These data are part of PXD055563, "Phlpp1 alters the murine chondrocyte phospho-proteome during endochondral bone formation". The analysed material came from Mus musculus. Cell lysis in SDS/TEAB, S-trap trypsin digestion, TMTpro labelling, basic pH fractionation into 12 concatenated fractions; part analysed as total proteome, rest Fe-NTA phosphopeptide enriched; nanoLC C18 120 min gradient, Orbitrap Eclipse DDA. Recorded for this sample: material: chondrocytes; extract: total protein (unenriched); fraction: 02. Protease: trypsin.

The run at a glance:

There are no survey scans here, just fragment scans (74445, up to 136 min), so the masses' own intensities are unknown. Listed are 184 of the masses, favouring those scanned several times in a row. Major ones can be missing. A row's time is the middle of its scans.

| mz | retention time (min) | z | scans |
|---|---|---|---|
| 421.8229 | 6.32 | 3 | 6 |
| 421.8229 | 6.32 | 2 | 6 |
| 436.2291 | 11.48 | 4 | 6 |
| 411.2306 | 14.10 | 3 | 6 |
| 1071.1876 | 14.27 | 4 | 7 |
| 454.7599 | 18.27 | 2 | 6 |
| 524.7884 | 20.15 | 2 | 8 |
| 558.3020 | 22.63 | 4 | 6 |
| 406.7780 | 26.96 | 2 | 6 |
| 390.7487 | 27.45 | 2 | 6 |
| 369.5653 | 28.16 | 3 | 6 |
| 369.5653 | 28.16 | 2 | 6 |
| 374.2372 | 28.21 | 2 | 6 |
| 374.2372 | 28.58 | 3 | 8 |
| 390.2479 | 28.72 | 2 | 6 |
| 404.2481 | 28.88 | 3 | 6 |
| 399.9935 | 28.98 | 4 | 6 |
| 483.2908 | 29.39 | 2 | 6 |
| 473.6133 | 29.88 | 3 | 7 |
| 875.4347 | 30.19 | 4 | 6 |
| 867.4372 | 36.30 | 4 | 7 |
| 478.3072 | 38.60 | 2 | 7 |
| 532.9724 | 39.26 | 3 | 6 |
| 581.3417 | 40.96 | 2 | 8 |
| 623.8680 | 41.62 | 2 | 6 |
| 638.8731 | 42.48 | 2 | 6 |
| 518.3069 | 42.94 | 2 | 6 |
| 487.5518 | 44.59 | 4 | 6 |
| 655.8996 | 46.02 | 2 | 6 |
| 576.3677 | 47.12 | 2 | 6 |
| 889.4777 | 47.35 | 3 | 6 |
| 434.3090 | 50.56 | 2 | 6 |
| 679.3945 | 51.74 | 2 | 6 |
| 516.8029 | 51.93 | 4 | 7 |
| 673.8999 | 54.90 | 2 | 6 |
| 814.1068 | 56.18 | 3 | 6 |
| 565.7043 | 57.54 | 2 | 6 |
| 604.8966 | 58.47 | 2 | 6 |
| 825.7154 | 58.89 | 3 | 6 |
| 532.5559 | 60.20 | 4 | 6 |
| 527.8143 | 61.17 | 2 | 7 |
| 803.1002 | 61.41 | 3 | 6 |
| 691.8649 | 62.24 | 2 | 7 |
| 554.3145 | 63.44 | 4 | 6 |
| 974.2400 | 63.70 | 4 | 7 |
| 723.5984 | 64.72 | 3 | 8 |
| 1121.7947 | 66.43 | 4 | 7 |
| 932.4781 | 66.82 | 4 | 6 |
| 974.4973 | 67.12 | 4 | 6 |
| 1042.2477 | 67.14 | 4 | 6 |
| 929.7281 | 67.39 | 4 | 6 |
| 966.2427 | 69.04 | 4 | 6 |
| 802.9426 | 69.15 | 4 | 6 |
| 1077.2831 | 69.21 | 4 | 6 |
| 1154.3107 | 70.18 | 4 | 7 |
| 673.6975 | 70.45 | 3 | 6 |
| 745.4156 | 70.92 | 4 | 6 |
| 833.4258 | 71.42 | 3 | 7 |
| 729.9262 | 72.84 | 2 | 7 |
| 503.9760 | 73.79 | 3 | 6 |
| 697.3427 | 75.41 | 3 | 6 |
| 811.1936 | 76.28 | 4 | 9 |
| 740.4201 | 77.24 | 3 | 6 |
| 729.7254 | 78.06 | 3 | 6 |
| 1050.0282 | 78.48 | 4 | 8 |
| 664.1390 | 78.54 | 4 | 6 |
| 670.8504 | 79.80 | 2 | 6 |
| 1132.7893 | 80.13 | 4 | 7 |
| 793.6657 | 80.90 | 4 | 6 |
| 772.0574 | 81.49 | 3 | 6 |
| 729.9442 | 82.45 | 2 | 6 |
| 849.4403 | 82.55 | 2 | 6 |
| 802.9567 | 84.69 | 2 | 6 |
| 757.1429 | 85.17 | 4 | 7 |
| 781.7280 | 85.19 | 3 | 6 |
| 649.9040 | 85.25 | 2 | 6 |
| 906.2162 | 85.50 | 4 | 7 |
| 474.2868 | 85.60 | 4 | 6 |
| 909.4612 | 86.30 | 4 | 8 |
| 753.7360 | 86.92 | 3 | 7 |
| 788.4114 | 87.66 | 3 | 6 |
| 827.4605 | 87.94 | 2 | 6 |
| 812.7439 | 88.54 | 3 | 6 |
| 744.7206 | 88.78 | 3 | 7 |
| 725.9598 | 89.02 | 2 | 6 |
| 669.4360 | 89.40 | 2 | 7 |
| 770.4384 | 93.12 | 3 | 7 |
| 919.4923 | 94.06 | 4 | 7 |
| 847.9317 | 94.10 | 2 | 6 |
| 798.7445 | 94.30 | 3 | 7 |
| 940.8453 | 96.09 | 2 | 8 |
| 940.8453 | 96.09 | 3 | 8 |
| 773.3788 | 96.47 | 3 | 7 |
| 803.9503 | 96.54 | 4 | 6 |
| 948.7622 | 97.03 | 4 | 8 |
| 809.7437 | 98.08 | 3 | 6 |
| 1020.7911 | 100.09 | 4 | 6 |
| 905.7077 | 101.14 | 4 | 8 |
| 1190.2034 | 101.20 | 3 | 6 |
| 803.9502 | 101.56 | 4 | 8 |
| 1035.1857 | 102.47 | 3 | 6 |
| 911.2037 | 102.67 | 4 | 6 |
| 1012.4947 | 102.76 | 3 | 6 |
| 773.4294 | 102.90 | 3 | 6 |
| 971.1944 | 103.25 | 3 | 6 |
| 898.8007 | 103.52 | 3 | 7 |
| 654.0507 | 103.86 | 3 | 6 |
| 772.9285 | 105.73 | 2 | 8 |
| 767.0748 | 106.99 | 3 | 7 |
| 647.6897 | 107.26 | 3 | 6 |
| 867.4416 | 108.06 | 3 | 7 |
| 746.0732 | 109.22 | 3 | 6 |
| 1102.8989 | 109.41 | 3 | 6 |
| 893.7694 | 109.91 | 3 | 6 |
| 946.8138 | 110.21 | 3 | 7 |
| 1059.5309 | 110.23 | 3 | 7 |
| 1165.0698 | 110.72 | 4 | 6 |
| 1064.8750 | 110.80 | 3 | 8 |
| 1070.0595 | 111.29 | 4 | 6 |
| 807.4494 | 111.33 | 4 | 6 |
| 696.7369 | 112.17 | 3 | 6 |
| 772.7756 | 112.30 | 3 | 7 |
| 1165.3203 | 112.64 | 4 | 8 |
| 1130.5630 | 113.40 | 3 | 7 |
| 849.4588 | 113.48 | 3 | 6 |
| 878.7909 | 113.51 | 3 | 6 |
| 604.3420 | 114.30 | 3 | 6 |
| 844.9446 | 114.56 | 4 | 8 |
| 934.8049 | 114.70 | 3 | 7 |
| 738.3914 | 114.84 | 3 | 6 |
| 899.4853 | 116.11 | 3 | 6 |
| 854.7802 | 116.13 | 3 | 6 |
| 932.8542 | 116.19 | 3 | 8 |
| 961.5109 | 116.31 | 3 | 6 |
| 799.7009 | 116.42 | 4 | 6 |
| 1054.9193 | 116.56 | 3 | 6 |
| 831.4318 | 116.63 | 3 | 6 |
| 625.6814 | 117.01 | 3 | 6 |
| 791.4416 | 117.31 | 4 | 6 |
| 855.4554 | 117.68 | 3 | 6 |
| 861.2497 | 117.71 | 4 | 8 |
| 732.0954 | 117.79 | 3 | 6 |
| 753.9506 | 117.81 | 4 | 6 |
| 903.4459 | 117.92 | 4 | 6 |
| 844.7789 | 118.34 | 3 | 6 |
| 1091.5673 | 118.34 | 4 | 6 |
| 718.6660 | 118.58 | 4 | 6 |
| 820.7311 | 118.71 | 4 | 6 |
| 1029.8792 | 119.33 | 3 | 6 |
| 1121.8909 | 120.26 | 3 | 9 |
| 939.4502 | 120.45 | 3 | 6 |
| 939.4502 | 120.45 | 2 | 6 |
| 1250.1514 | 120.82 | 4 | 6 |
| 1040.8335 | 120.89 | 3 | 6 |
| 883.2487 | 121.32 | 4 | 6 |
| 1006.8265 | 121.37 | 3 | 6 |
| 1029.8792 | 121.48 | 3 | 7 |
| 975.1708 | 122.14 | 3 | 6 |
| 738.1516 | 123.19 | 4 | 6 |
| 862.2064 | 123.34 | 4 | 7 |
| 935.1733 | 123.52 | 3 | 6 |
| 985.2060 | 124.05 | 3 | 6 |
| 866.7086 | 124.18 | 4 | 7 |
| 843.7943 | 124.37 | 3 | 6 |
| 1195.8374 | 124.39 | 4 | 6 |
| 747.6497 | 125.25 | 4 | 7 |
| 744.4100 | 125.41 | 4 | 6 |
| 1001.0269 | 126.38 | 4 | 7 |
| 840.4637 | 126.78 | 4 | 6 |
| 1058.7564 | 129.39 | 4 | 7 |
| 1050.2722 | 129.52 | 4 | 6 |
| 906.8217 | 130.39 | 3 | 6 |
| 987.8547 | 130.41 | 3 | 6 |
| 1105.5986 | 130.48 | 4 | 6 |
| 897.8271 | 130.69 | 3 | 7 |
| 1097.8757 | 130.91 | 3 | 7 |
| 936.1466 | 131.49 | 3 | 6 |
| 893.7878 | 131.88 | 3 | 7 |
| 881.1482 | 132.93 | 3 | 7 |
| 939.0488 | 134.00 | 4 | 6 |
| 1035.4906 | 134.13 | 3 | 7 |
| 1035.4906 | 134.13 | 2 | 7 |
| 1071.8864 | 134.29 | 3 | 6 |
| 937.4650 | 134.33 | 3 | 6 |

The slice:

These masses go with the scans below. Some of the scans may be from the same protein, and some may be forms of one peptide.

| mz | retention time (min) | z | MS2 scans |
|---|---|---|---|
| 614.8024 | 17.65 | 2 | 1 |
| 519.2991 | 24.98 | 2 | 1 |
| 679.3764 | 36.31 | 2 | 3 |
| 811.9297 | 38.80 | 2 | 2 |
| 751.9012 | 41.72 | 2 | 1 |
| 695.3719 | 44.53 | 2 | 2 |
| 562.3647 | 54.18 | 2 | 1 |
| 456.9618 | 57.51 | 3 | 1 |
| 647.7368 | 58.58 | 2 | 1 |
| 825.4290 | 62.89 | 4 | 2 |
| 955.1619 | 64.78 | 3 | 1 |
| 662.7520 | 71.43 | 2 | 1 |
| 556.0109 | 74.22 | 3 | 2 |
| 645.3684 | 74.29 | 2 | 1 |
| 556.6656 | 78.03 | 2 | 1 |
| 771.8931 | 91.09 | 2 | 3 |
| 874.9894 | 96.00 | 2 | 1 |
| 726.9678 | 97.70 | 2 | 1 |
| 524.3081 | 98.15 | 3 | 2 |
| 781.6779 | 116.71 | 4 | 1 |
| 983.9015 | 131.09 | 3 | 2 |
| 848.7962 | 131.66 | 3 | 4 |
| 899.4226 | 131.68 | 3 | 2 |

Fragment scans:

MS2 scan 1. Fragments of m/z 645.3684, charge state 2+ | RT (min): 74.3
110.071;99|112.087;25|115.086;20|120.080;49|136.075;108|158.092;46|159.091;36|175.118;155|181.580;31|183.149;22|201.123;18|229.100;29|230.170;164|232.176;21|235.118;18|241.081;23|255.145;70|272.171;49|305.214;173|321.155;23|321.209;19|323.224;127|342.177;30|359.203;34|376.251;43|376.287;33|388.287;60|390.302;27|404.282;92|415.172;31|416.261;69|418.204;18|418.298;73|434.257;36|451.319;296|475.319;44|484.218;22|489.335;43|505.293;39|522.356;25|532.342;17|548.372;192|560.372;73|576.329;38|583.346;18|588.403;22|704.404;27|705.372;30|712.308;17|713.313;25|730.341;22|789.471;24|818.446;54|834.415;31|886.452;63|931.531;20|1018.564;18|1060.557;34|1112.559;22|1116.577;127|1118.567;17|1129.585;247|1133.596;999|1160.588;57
Candidate peptides:
#1 (+304.21)-VWNNLSPR (0.99)
Protein: Ribosomal biogenesis protein LAS1L (Las1l, A2BE28)
Fragment ions:
tag ion: 305.214
y1: 175.118
b1: 404.282
y2-NH3: 255.145
y7: 886.452
b4: 818.446
y2: 272.171
y1-NH3: 158.092
imm(W): 159.091
y3: 359.203
a1: 376.287
y3-NH3: 342.177
b3: 704.404
imm(R-NH3): 112.087
b5: 931.531
b6: 1018.564

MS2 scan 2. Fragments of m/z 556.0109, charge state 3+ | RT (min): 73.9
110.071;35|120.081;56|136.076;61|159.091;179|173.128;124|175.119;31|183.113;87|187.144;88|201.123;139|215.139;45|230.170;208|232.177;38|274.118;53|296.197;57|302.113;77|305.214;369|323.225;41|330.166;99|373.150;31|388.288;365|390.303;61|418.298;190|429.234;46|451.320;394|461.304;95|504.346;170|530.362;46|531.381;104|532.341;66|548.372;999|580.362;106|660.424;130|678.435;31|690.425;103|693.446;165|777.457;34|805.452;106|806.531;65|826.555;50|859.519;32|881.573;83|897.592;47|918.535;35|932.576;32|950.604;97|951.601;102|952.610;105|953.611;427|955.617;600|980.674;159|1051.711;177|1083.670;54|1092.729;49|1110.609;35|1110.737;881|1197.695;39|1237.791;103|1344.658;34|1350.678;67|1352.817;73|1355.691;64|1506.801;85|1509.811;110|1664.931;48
Candidate peptides:
#1 VTLDWAK(+304.21)PK(+304.21) (0.99)
Protein: Nucleolin (Ncl, P09405)
Fragment ions:
y2: 548.372
y1: 451.320
tag ion: 305.214
imm(W): 159.091
y4: 1051.711
y3: 980.674
b2: 201.123
a2: 173.128
DWAK(+304.21) internal: 805.452
y5: 1237.791
WAK(+304.21) internal: 690.425
TLD internal: 330.166
b2-H2O: 183.113
y6: 1352.817
b3-H2O: 296.197
y2-H2O: 530.362
b4: 429.234
b8-H2O: 1197.695
DWA internal: 373.150

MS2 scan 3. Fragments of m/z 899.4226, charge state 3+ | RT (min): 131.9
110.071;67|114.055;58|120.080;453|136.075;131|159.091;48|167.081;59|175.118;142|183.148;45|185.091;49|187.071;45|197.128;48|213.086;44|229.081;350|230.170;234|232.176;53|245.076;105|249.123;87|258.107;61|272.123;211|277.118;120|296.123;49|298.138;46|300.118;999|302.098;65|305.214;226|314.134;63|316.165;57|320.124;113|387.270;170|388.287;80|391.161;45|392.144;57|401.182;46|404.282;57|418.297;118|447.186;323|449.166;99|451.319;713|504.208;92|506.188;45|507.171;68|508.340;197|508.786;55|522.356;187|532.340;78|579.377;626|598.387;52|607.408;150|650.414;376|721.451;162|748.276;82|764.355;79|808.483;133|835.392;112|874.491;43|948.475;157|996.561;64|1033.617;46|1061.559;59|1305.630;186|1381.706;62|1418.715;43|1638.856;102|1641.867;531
Candidate peptides:
#1 (+42.01)-ADAFGDELFSVFEDDSTSAAGAK(+304.21) (0.99)
Protein: Exosome RNA helicase MTR4 (Mtrex, Q9CZU3)
Fragment ions:
b3: 300.118
y1: 451.319
y3: 579.377
imm(F): 120.080
y4: 650.414
b2: 229.081
b4: 447.186
tag ion: 305.214
a3: 272.123
y2: 522.356
y5: 721.451
y6: 808.483
FE internal: 277.118
FGD internal: 320.124
DE internal: 245.076
FGDE internal: 449.166
b5: 504.208
FE-CO internal: 249.123
b7: 748.276
FEDD internal: 507.171
GDE internal: 302.098
y8: 996.561
b1: 114.055
FED internal: 392.144
DA internal: 187.071
DAFG internal: 391.161

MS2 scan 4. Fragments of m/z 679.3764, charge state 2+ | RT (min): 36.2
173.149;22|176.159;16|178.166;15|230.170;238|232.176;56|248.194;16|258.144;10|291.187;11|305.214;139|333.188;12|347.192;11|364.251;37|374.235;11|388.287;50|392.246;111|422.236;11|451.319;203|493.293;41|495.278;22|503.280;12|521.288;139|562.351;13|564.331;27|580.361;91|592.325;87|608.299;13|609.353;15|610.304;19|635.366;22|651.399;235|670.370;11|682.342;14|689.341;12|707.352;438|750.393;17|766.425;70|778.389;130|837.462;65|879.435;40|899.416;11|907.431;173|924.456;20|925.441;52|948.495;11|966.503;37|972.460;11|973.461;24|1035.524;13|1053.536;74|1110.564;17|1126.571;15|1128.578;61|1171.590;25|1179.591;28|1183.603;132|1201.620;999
Candidate peptides:
#1 (+304.21)-SEADAEK(+304.21) (0.99)
Protein: Nucleolin (Ncl, P09405)
Fragment ions:
b4: 707.352
y3: 651.399
y1: 451.319
b6: 907.431
tag ion: 305.214
b2: 521.288
b5: 778.389
b1: 392.246
y2: 580.361
b3: 592.325
y4: 766.425
y5: 837.462
a2: 493.293
a6: 879.435
y6: 966.503
a1: 364.251
a3: 564.331
a5: 750.393
y2-H2O: 562.351
b4-H2O: 689.341
b2-H2O: 503.280
y6-H2O: 948.495
precursor-H2O++: 670.370

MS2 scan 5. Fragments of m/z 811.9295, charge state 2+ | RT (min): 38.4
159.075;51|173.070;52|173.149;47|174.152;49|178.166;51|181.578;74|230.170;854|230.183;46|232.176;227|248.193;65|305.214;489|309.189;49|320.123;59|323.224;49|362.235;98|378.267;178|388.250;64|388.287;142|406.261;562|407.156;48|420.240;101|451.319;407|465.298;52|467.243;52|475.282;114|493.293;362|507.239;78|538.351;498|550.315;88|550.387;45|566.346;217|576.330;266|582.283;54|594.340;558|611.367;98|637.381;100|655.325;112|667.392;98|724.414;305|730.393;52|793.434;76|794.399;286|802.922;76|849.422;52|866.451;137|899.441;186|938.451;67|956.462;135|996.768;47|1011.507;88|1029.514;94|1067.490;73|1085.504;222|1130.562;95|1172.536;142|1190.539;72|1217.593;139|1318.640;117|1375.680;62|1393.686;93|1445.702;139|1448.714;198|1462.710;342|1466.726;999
Candidate peptides:
#1 (+304.21)-TSTW(+31.99)SGESK(+304.21) (0.90)
Protein: Nucleolin (Ncl, P09405)
Fragment ions:
b1: 406.261
b3: 594.340
y2: 538.351
tag ion: 305.214
y1: 451.319
b2: 493.293
y4: 724.414
b4-H2O: 794.399
b3-H2O: 576.330
b7: 1085.504
a3: 566.346
b5: 899.441
a1: 378.267
b8: 1172.536
y8: 1217.593
b6: 956.462
b2-H2O: 475.282
y3: 667.392
y7: 1130.562
y6: 1029.514
y6-H2O: 1011.507
y5-H2O: 793.434
precursor-H2O++: 802.922
b7-H2O: 1067.490
b6-H2O: 938.451
TW(+31.99) internal: 320.123
a2: 465.298
STW(+31.99) internal: 407.156

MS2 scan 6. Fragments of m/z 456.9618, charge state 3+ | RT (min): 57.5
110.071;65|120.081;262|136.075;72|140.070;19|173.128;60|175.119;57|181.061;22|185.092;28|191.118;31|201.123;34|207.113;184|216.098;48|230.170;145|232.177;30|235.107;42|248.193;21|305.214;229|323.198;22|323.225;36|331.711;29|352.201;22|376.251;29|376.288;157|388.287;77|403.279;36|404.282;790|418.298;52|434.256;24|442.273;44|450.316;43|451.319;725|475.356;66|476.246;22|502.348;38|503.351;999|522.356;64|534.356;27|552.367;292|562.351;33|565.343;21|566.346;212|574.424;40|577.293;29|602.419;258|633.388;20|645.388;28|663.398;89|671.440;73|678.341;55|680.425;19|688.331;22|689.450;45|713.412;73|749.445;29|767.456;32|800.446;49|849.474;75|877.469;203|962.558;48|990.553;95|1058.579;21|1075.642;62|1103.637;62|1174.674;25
Candidate peptides:
#1 (+304.21)-VVVSQTK(+304.21) (0.99)
Protein: Nucleolin (Ncl, P09405)
Fragment ions:
b2: 503.351
b1: 404.282
y1: 451.319
y2: 552.367
b3: 602.419
tag ion: 305.214
a1: 376.288
y3-NH3: 663.398
b4-H2O: 671.440
a2: 475.356
SQ internal: 216.098
b4: 689.450
a3: 574.424
y4: 767.456
y3-H2O++: 331.711
y4-H2O: 749.445
y2-H2O: 534.356
y3: 680.425

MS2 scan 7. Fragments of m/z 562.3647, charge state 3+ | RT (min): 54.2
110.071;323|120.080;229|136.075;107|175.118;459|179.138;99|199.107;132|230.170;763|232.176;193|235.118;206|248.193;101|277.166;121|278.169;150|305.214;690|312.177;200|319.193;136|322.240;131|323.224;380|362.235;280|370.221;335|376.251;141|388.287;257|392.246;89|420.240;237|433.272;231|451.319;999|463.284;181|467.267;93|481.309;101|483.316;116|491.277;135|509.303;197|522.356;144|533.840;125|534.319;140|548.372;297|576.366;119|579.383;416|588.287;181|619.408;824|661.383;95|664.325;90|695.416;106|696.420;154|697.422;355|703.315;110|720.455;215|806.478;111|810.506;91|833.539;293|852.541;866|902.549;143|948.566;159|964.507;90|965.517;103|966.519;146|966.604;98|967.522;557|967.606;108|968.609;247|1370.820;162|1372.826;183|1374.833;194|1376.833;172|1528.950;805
Candidate peptides:
#1 (+304.21)-K(+304.21)N(+0.98)ITPAK(+304.21) (0.99)
Protein: Nucleolin (Ncl, P09405)
Fragment ions:
y1: 451.319
b2: 852.541
y3: 619.408
tag ion: 305.214
y5: 833.539
y4: 720.455
y6: 948.566
y2: 522.356
b4++: 533.840
b3++: 483.316

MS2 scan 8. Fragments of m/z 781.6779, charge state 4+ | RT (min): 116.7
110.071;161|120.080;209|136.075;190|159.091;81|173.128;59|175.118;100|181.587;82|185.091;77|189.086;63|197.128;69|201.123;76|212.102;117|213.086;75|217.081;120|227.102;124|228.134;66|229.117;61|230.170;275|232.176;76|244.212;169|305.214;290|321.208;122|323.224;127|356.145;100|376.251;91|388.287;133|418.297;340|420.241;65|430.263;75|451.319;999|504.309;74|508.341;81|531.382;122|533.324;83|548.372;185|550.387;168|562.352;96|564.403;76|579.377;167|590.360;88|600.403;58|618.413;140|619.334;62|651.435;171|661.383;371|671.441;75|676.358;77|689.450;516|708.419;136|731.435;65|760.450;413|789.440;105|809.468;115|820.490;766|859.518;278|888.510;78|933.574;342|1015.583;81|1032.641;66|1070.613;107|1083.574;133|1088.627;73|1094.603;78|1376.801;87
Candidate peptides:
#1 (+304.21)-IDQVVQTALSETQDPEEVSVTVK(+304.21) (0.90)
Protein: Clathrin heavy chain 1 (Cltc, Q68FD5)
Fragment ions:
y1: 451.319
b4: 760.450
b3: 661.383
b1: 418.297
tag ion: 305.214
b5: 859.518
y3: 651.435
y2: 550.387
b7-H2O: 1070.613
PEE internal: 356.145
b2: 533.324
b7: 1088.627

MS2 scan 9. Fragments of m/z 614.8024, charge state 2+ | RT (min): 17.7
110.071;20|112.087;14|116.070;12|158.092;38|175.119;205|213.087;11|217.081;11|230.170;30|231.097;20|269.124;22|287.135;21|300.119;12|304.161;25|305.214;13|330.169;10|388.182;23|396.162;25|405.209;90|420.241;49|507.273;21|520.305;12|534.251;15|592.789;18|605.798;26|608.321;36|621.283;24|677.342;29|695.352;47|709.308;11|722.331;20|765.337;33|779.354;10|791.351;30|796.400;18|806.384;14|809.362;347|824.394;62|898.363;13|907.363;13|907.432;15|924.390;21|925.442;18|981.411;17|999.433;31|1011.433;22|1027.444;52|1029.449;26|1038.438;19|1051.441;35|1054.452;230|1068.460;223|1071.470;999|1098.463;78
Candidate peptides:
#1 (+304.21)-DSTSETER (0.99)
Protein: Sperm-associated antigen 5 (Spag5, Q7TME2)
Fragment ions:
y7: 809.362
y1: 175.119
y3: 405.209
b5: 824.394
b1: 420.241
b4: 695.352
y1-NH3: 158.092
b3: 608.321
y7-H2O: 791.351
b4-H2O: 677.342
precursor-H2O++: 605.798
y2: 304.161
y5: 621.283
y3-NH3: 388.182
y2-NH3: 287.135
b2: 507.273
y6: 722.331
b6: 925.442
a5: 796.400
b6-H2O: 907.432
y4: 534.251
b5-H2O: 806.384
imm(R-NH3): 112.087
tag ion: 305.214

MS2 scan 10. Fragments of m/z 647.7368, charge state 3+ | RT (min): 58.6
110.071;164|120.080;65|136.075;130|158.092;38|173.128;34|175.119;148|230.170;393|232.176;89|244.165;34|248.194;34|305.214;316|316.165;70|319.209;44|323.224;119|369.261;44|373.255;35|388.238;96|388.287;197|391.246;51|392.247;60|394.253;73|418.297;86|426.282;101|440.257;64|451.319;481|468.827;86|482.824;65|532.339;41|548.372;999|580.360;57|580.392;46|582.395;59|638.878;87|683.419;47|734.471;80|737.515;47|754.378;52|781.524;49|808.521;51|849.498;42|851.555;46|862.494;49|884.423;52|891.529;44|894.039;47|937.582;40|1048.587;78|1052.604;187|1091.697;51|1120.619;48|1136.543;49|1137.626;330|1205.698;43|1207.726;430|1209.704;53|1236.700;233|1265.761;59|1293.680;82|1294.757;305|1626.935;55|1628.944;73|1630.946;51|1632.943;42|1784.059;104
Candidate peptides:
#1 (+304.21)-K(+304.21)NIQDSVPK(+304.21) (0.99)
Protein: Dynamin-1-like protein (Dnm1l, Q8K1M6)
Fragment ions:
y2: 548.372
y1: 451.319
b5: 1207.726
tag ion: 305.214
b6: 1294.757
b2++: 426.282
b6-H2O++: 638.878
y4: 734.471
b3++: 482.824
b1: 737.515
b2: 851.555
b1++: 369.261
y5: 849.498

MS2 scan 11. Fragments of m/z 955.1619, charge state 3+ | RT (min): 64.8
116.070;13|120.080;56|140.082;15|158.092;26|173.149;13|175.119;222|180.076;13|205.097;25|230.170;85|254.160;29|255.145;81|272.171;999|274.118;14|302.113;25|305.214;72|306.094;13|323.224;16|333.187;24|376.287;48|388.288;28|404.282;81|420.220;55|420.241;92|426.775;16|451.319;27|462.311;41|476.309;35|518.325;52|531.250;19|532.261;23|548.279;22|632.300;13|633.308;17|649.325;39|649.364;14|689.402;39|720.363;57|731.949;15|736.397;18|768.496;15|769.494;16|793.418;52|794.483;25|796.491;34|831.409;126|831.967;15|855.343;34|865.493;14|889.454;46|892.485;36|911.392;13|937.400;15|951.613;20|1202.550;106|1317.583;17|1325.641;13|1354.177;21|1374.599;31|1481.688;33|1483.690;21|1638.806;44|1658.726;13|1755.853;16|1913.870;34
Candidate peptides:
#1 (+304.21)-K(+304.21)NVPSAGGGIGDGGQEPTTGNWR (0.90)
Protein: Dynamin-1-like protein (Dnm1l, Q8K1M6)
Fragment ions:
y1: 175.119
y7: 831.409
y11: 1202.550
tag ion: 305.214
y20: 1913.870
y13: 1374.599
y1-NH3: 158.092
y4: 532.261
y5: 633.308
y12: 1317.583

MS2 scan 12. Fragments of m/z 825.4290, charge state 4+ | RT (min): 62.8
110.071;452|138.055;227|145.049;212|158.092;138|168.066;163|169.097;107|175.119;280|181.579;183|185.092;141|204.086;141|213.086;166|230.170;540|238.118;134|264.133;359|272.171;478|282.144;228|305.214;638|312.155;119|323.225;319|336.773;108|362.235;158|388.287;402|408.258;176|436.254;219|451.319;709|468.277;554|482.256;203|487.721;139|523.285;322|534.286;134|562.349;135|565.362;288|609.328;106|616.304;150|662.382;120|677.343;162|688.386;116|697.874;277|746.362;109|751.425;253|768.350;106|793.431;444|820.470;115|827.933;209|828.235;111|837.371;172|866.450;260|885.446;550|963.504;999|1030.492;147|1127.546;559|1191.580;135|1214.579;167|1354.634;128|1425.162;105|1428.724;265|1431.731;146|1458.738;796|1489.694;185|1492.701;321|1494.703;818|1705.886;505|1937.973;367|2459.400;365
Candidate peptides:
#1 (+304.21)-GGDM(+15.99)SEEK(+304.21)PVDPAPTTVPDGENK(+304.21) (0.99)
Protein: Thioredoxin-related transmembrane protein 2 (Tmx2, Q9D710)
Fragment ions:
y6: 963.504
b8: 1458.738
y1: 451.319
tag ion: 305.214
b11++: 885.446
b11-CH4SO: 1705.886
b13: 1937.973
y2: 565.362
y5: 866.450
y4: 751.425
b10++: 827.933
y6++: 482.256
b1: 362.235
b3: 534.286
PVD internal: 312.155
b5: 768.350

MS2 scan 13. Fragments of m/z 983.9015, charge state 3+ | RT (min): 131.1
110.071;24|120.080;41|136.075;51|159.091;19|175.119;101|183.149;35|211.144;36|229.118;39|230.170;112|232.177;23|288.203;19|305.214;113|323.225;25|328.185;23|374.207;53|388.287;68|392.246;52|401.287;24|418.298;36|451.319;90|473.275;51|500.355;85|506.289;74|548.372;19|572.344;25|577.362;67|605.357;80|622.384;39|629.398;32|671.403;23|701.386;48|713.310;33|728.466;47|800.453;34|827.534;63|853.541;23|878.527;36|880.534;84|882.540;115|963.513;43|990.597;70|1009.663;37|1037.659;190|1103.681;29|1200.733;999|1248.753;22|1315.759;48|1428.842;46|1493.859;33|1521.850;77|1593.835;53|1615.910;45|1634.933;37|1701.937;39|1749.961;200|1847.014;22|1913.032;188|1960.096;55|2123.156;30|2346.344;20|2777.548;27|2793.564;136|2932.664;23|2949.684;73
Candidate peptides:
#1 (+304.21)-SNVK(+304.21)PNSGELDPLYVVEVLLR (0.99)
Protein: Exosome RNA helicase MTR4 (Mtrex, Q9CZU3)
Fragment ions:
y10: 1200.733
b11: 1749.961
b4: 1037.659
y17: 1913.032
tag ion: 305.214
y1: 175.119
y4: 500.355
b3: 605.357
b9: 1521.850
b2: 506.289
precursor: 2949.684
y8: 990.597
a3: 577.362
y7: 827.534
b13: 1960.096
PLY internal: 374.207
b1: 392.246
PLYV internal: 473.275
imm(Y): 136.075
y11: 1315.759
PLYVVE internal: 701.386
y6: 728.466
y12: 1428.842
LD internal: 229.118
y15: 1701.937
b10: 1634.933
a4: 1009.663
PL internal: 211.144
PL-CO internal: 183.149
a9: 1493.859
y5: 629.398
b14: 2123.156
y9: 1103.681
PLYVV internal: 572.344
y3: 401.287
VVE internal: 328.185
b6: 1248.753
b12: 1847.014
y2: 288.203

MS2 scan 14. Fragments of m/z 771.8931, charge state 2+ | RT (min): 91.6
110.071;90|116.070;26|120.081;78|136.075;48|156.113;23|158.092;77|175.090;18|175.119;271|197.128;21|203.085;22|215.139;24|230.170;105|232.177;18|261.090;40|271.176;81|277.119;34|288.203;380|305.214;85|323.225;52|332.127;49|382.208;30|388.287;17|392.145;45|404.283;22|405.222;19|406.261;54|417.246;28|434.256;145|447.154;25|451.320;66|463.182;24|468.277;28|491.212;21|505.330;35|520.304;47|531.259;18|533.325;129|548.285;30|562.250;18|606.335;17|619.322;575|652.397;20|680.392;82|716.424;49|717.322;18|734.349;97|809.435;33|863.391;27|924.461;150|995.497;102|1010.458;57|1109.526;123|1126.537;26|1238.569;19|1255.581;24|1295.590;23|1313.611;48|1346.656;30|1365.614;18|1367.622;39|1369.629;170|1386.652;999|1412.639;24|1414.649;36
Candidate peptides:
#1 (+304.21)-EVFEDAMEIR (0.99)
Protein: Nucleolin (Ncl, P09405)
Fragment ions:
y5: 619.322
y2: 288.203
y1: 175.119
b5: 924.461
b1: 434.256
b2: 533.325
y9: 1109.526
b6: 995.497
y6: 734.349
tag ion: 305.214
b3: 680.392
y2-NH3: 271.176
imm(F): 120.081
y1-NH3: 158.092
y8: 1010.458
a1: 406.261
AME internal: 332.127
FED internal: 392.145
ME internal: 261.090
a2: 505.330
FE internal: 277.119
b4: 809.435
y4: 548.285
y3: 417.246
y7: 863.391
b7: 1126.537
EDAM internal: 447.154
FEDA internal: 463.182
b8: 1255.581
AM internal: 203.085
VFED internal: 491.212
a3: 652.397
AM-CO internal: 175.090
y4-NH3: 531.259
y6-NH3: 717.322

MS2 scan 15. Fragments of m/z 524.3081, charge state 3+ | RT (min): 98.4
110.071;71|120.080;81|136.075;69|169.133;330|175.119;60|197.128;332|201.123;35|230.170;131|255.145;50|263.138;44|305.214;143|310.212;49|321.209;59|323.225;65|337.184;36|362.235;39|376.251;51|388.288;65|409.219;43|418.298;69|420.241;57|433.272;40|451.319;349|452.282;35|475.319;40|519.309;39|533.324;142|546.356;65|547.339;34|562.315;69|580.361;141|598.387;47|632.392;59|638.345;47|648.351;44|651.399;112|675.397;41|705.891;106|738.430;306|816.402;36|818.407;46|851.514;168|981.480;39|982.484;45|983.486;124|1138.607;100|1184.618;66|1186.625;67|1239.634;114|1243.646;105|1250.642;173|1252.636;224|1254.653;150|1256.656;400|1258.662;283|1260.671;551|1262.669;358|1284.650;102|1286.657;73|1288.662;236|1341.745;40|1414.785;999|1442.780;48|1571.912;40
Candidate peptides:
#1 (+304.21)-GIAYIEFK(+304.21) with a sodium ion in place of a proton (+21.982 Da); the site is not settled (0.40)
Protein: Nucleolin (Ncl, P09405), if the peptide is right
Fragment ions:
y1: 451.319
tag ion: 305.214
imm(F): 120.080
imm(Y): 136.075
b3: 546.356
y2: 598.387
b2: 475.319
b1: 362.235

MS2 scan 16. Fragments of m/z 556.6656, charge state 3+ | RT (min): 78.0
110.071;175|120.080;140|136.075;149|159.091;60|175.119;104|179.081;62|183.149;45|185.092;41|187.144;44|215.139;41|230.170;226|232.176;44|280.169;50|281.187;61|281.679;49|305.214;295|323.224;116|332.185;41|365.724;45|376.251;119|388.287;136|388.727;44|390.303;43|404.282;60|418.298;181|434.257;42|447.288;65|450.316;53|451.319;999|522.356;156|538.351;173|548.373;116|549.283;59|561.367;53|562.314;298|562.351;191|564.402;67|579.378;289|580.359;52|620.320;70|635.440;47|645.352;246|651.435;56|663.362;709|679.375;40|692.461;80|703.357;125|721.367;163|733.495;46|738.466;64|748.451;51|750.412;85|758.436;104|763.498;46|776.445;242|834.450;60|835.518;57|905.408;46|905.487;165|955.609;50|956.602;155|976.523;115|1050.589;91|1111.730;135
Candidate peptides:
#1 (+304.21)-AADTIEALQK(+304.21) (0.99)
Protein: Phospholipid-transporting ATPase IH (Atp11a, P98197)
Fragment ions:
y1: 451.319
b4: 663.362
b3: 562.314
tag ion: 305.214
y2: 579.378
b4-H2O: 645.352
b5: 776.445
y2-NH3: 562.351
b6: 905.487
b1: 376.251
b7: 976.523
b5-H2O: 758.436
y3: 692.461
b2: 447.288
y2-H2O: 561.367
a5: 748.451
y2-NH3++: 281.679
y4: 763.498
TI-CO internal: 187.144
TI internal: 215.139

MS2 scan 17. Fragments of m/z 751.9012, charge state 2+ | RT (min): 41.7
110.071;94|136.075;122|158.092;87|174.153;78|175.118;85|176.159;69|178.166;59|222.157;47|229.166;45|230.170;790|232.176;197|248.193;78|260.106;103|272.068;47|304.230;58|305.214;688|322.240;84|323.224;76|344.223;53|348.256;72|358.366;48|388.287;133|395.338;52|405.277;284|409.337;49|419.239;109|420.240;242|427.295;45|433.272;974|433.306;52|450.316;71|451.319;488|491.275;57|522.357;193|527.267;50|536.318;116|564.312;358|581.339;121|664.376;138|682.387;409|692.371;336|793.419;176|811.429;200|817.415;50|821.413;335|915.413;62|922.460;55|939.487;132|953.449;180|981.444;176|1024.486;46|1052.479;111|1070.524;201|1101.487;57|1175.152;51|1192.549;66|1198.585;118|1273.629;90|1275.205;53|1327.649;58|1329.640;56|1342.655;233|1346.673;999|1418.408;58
Candidate peptides:
#1 (+304.21)-QMQEC(+57.02)AK(+304.21) (0.99)
Protein: Exosome RNA helicase MTR4 (Mtrex, Q9CZU3)
Fragment ions:
b1: 433.272
tag ion: 305.214
y1: 451.319
y3: 682.387
b2: 564.312
b3: 692.371
b4: 821.413
a1: 405.277
y6: 1070.524
y4: 811.429
y2: 522.357
a5: 953.449
y4-H2O: 793.419
b5: 981.444
a3: 664.376
y5: 939.487
a2: 536.318
b6: 1052.479
MQ internal: 260.106
y5-NH3: 922.460
y1-H2O: 433.306
a6: 1024.486

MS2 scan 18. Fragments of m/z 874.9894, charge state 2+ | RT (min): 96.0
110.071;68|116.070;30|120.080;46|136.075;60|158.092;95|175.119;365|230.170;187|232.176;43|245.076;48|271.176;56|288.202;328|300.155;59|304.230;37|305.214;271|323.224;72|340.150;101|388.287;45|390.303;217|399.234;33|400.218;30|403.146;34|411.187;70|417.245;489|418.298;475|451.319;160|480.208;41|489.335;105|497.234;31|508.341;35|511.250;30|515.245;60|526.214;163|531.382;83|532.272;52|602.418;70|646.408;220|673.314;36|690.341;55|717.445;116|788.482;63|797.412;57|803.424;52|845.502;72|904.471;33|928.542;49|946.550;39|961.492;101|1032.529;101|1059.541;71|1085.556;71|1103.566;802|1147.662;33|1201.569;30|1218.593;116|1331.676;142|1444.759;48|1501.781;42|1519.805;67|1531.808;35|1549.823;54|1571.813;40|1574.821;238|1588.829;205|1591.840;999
Candidate peptides:
#1 (+304.21)-LIDAAGTLGTDELR (0.99)
Protein: Ribosomal biogenesis protein LAS1L (Las1l, A2BE28)
Fragment ions:
y11: 1103.566
y3: 417.245
b1: 418.298
y1: 175.119
y2: 288.202
tag ion: 305.214
b3: 646.408
a1: 390.303
y13: 1331.676
y12: 1218.593
b4: 717.445
y9: 961.492
y10: 1032.529
y1-NH3: 158.092
b2: 531.382
b6: 845.502
y11-H2O: 1085.556
b5: 788.482
y4-NH3: 515.245
IDA internal: 300.155
y2-NH3: 271.176
y6: 690.341
y4: 532.272
y7: 803.424
b7-H2O: 928.542
DE internal: 245.076
b7: 946.550
y6-NH3: 673.314
GTDE internal: 403.146
y8: 904.471
y3-H2O: 399.234
y3-NH3: 400.218
y12-NH3: 1201.569

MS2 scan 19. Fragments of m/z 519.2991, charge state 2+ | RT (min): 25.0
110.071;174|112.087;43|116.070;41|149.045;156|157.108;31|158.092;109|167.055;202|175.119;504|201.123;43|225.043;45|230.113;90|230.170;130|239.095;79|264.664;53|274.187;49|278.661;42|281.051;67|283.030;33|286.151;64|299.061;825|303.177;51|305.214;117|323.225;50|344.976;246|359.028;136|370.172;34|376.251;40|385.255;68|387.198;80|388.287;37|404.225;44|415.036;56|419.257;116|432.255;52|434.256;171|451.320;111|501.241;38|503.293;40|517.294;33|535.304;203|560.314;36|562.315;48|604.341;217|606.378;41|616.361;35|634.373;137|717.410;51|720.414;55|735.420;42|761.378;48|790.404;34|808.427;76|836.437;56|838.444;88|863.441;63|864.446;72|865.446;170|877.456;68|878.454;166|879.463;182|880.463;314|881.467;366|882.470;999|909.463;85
Candidate peptides:
#1 (+304.21)-ETVTAGR (0.20)
#2 (+304.21)-ETVATGR (0.05)
Fragment ions for the leading candidate:
y1: 175.119
y6: 604.341
b2: 535.304
b1: 434.256
b3: 634.373
tag ion: 305.214
y1-NH3: 158.092
TAG internal: 230.113
y4-NH3: 387.198
y3-NH3: 286.151
b4-H2O: 717.410
y3: 303.177
y4: 404.225
imm(R-NH3): 112.087
b4: 735.420
a3: 606.378
y5: 503.293
b3-H2O: 616.361
b2-H2O: 517.294
y1-H2O: 157.108

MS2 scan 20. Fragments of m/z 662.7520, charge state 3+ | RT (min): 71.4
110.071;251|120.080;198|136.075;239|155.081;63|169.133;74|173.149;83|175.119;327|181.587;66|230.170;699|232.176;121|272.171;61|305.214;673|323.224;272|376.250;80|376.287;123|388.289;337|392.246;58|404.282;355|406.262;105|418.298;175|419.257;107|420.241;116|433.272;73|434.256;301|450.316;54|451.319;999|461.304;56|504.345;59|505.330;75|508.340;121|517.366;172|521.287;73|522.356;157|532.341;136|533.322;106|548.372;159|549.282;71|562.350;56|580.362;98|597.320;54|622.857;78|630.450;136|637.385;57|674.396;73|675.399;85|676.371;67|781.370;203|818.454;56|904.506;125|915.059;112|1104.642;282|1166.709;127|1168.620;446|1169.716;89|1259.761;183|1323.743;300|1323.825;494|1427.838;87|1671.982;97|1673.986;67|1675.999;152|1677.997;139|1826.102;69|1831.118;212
Candidate peptides:
#1 (+304.21)-VLLTEENK(+304.21)K(+304.21) (0.65)
#2 (+304.21)-VLLGETGK(+304.21)EK(+304.21) (0.15)
Protein: Serine/threonine-protein kinase MRCK alpha (Cdc42bpa, Q3UU96), if the peptide is right
Fragment ions for the leading candidate:
y1: 451.319
tag ion: 305.214
b1: 404.282
b2: 517.366
b3: 630.450
a1: 376.287

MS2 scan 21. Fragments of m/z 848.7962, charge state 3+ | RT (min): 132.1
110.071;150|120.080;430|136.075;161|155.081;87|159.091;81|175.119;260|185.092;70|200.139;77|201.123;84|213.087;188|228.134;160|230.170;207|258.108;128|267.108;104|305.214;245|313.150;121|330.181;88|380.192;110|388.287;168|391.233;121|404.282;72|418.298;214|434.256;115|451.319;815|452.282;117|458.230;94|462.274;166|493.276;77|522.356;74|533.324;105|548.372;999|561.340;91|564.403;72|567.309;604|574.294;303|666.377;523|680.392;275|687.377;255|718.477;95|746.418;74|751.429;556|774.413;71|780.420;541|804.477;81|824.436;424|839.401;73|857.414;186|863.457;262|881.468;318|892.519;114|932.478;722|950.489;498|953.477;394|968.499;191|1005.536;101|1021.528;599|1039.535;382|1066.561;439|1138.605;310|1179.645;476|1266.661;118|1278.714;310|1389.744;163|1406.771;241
Candidate peptides:
#1 (+304.21)-FDVNTSAVQVLIEHIGNLDR (0.99)
Protein: Clathrin heavy chain 1 (Cltc, Q68FD5)
Fragment ions:
b2: 567.309
b7-H2O: 1021.528
b4: 780.420
b3: 666.377
b6-H2O: 950.489
y10: 1179.645
y9: 1066.561
imm(F): 120.080
y7: 824.436
y8: 953.477
b7: 1039.535
b5: 881.468
b8: 1138.605
y11: 1278.714
y5: 574.294
b5-H2O: 863.457
y1: 175.119
y6: 687.377
tag ion: 305.214
y12: 1406.771
b6: 968.499
y12-NH3: 1389.744
VQ internal: 228.134
imm(H): 110.071
b9: 1266.661
b1: 452.282
IEH internal: 380.192
EH internal: 267.108
LIEH internal: 493.276
VQ-CO internal: 200.139

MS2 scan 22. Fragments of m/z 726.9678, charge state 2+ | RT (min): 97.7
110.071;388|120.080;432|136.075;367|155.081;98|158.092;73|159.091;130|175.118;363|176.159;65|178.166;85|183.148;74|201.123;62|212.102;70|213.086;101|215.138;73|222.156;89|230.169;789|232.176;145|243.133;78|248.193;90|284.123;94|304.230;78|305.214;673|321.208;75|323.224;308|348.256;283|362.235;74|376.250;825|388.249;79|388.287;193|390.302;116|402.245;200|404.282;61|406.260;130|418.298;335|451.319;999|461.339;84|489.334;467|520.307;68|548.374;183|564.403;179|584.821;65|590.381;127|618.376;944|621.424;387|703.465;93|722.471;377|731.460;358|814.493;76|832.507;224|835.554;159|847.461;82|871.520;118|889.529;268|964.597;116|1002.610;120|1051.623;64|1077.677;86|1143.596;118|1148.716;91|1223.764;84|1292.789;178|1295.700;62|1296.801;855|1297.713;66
Candidate peptides:
#1 (+304.21)-ALELTGLK(+304.21) (0.99)
Protein: Nucleolin (Ncl, P09405)
Fragment ions:
y1: 451.319
b3: 618.376
b1: 376.250
tag ion: 305.214
b2: 489.334
y3: 621.424
y4: 722.471
b4: 731.460
a1: 348.256
b6: 889.529
b5: 832.507
y2: 564.403
y5: 835.554
a3: 590.381
b7: 1002.610
b6-H2O: 871.520
y6: 964.597
a4: 703.465
y7: 1077.677
a2: 461.339
LE internal: 243.133
b5-H2O: 814.493
LT internal: 215.138

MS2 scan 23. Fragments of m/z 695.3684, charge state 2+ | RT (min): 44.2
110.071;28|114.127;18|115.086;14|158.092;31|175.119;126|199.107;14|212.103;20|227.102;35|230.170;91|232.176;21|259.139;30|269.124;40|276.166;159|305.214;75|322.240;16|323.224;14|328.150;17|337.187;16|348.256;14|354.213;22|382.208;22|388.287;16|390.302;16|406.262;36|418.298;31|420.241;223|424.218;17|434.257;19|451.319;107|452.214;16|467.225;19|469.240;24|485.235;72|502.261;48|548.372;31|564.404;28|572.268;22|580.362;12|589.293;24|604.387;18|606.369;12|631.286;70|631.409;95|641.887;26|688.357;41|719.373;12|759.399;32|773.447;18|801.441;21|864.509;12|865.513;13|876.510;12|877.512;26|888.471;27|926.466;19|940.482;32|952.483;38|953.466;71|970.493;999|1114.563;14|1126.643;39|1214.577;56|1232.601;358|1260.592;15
Candidate peptides:
#1 (+304.21)-DPNGLSPETR (0.99)
Protein: Retinol-binding protein 4 (Rbp4, Q00724)
Fragment ions:
y9: 970.493
b1: 420.241
y2: 276.166
y1: 175.119
tag ion: 305.214
y4-NH3: 485.235
y9-NH3: 953.466
y4: 502.261
b4: 688.357
PNG internal: 269.124
y9-H2O: 952.483
PE internal: 227.102
y7: 759.399
y1-NH3: 158.092
y2-NH3: 259.139
b6: 888.471
y5: 589.293
PNGLS internal: 469.240
y5-NH3: 572.268
PNGL internal: 382.208
b5: 801.441
PN internal: 212.103
a5: 773.447
PET internal: 328.150
PE-CO internal: 199.107
b8: 1114.563

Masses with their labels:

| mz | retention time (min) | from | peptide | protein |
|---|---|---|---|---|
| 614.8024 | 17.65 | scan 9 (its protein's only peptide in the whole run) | (+304.21)-DSTSETER | Spag5 (rests on one peptide) |
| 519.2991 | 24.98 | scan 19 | (+304.21)-ETVTAGR (only a guess) | - |
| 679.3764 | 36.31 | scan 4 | (+304.21)-SEADAEK(+304.21) | Ncl |
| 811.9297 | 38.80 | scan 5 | (+304.21)-TSTW(+31.99)SGESK(+304.21) | Ncl |
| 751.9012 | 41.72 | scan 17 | (+304.21)-QMQEC(+57.02)AK(+304.21) | Mtrex |
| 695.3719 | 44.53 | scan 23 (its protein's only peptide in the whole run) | (+304.21)-DPNGLSPETR | Rbp4 (rests on one peptide) |
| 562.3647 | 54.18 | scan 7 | (+304.21)-K(+304.21)N(+0.98)ITPAK(+304.21) | Ncl |
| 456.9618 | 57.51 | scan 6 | (+304.21)-VVVSQTK(+304.21) | Ncl |
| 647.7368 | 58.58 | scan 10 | (+304.21)-K(+304.21)NIQDSVPK(+304.21) | Dnm1l |
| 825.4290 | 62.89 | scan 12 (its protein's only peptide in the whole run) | (+304.21)-GGDM(+15.99)SEEK(+304.21)PVDPAPTTVPDGENK(+304.21) | Tmx2 (rests on one peptide) |
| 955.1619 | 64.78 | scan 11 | (+304.21)-K(+304.21)NVPSAGGGIGDGGQEPTTGNWR | Dnm1l |
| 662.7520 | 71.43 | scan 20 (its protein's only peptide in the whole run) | (+304.21)-VLLTEENK(+304.21)K(+304.21) (uncertain) | Cdc42bpa, if the peptide is right (rests on one peptide) |
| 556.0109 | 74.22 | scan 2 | VTLDWAK(+304.21)PK(+304.21) | Ncl |
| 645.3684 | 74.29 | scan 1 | (+304.21)-VWNNLSPR | Las1l |
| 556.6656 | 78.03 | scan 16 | (+304.21)-AADTIEALQK(+304.21) | Atp11a |
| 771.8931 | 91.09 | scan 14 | (+304.21)-EVFEDAMEIR | Ncl |
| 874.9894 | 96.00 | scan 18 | (+304.21)-LIDAAGTLGTDELR | Las1l |
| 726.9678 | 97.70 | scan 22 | (+304.21)-ALELTGLK(+304.21) | Ncl |
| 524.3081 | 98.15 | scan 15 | (+304.21)-GIAYIEFK(+304.21) and a sodium ion in place of a proton (+21.982 Da), position not fixed by the fragments (only a guess) | Ncl, if the peptide is right |
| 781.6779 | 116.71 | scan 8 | (+304.21)-IDQVVQTALSETQDPEEVSVTVK(+304.21) | Cltc |
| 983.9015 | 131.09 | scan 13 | (+304.21)-SNVK(+304.21)PNSGELDPLYVVEVLLR | Mtrex |
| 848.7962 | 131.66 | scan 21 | (+304.21)-FDVNTSAVQVLIEHIGNLDR | Cltc |
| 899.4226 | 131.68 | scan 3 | (+42.01)-ADAFGDELFSVFEDDSTSAAGAK(+304.21) | Mtrex |

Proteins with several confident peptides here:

- Scans 1 and 18: 2 peptides of Ribosomal biogenesis protein LAS1L (Las1l, A2BE28). These scans cover residues 84-97 and 280-287 of its 776 residues.
- Scans 2, 4, 5, 6, 7, 14 and 22: 7 peptides of Nucleolin (Ncl, P09405). These scans cover residues 64-70, 96-102, 365-372, 413-422, 440-446, 479-487 and 637-645 of its 707 residues. Scan 15 may belong here too.
- Scans 3, 13 and 17: 3 peptides of Exosome RNA helicase MTR4 (Mtrex, Q9CZU3). These scans cover residues 2-24, 679-699 and 932-938 of its 1040 residues.
- Scans 8 and 21: 2 peptides of Clathrin heavy chain 1 (Cltc, Q68FD5). These scans cover residues 971-993 and 1075-1094 of its 1675 residues.
- Scans 10 and 11: 2 peptides of Dynamin-1-like protein (Dnm1l, Q8K1M6). These scans cover residues 568-590 and 660-668 of its 736 residues.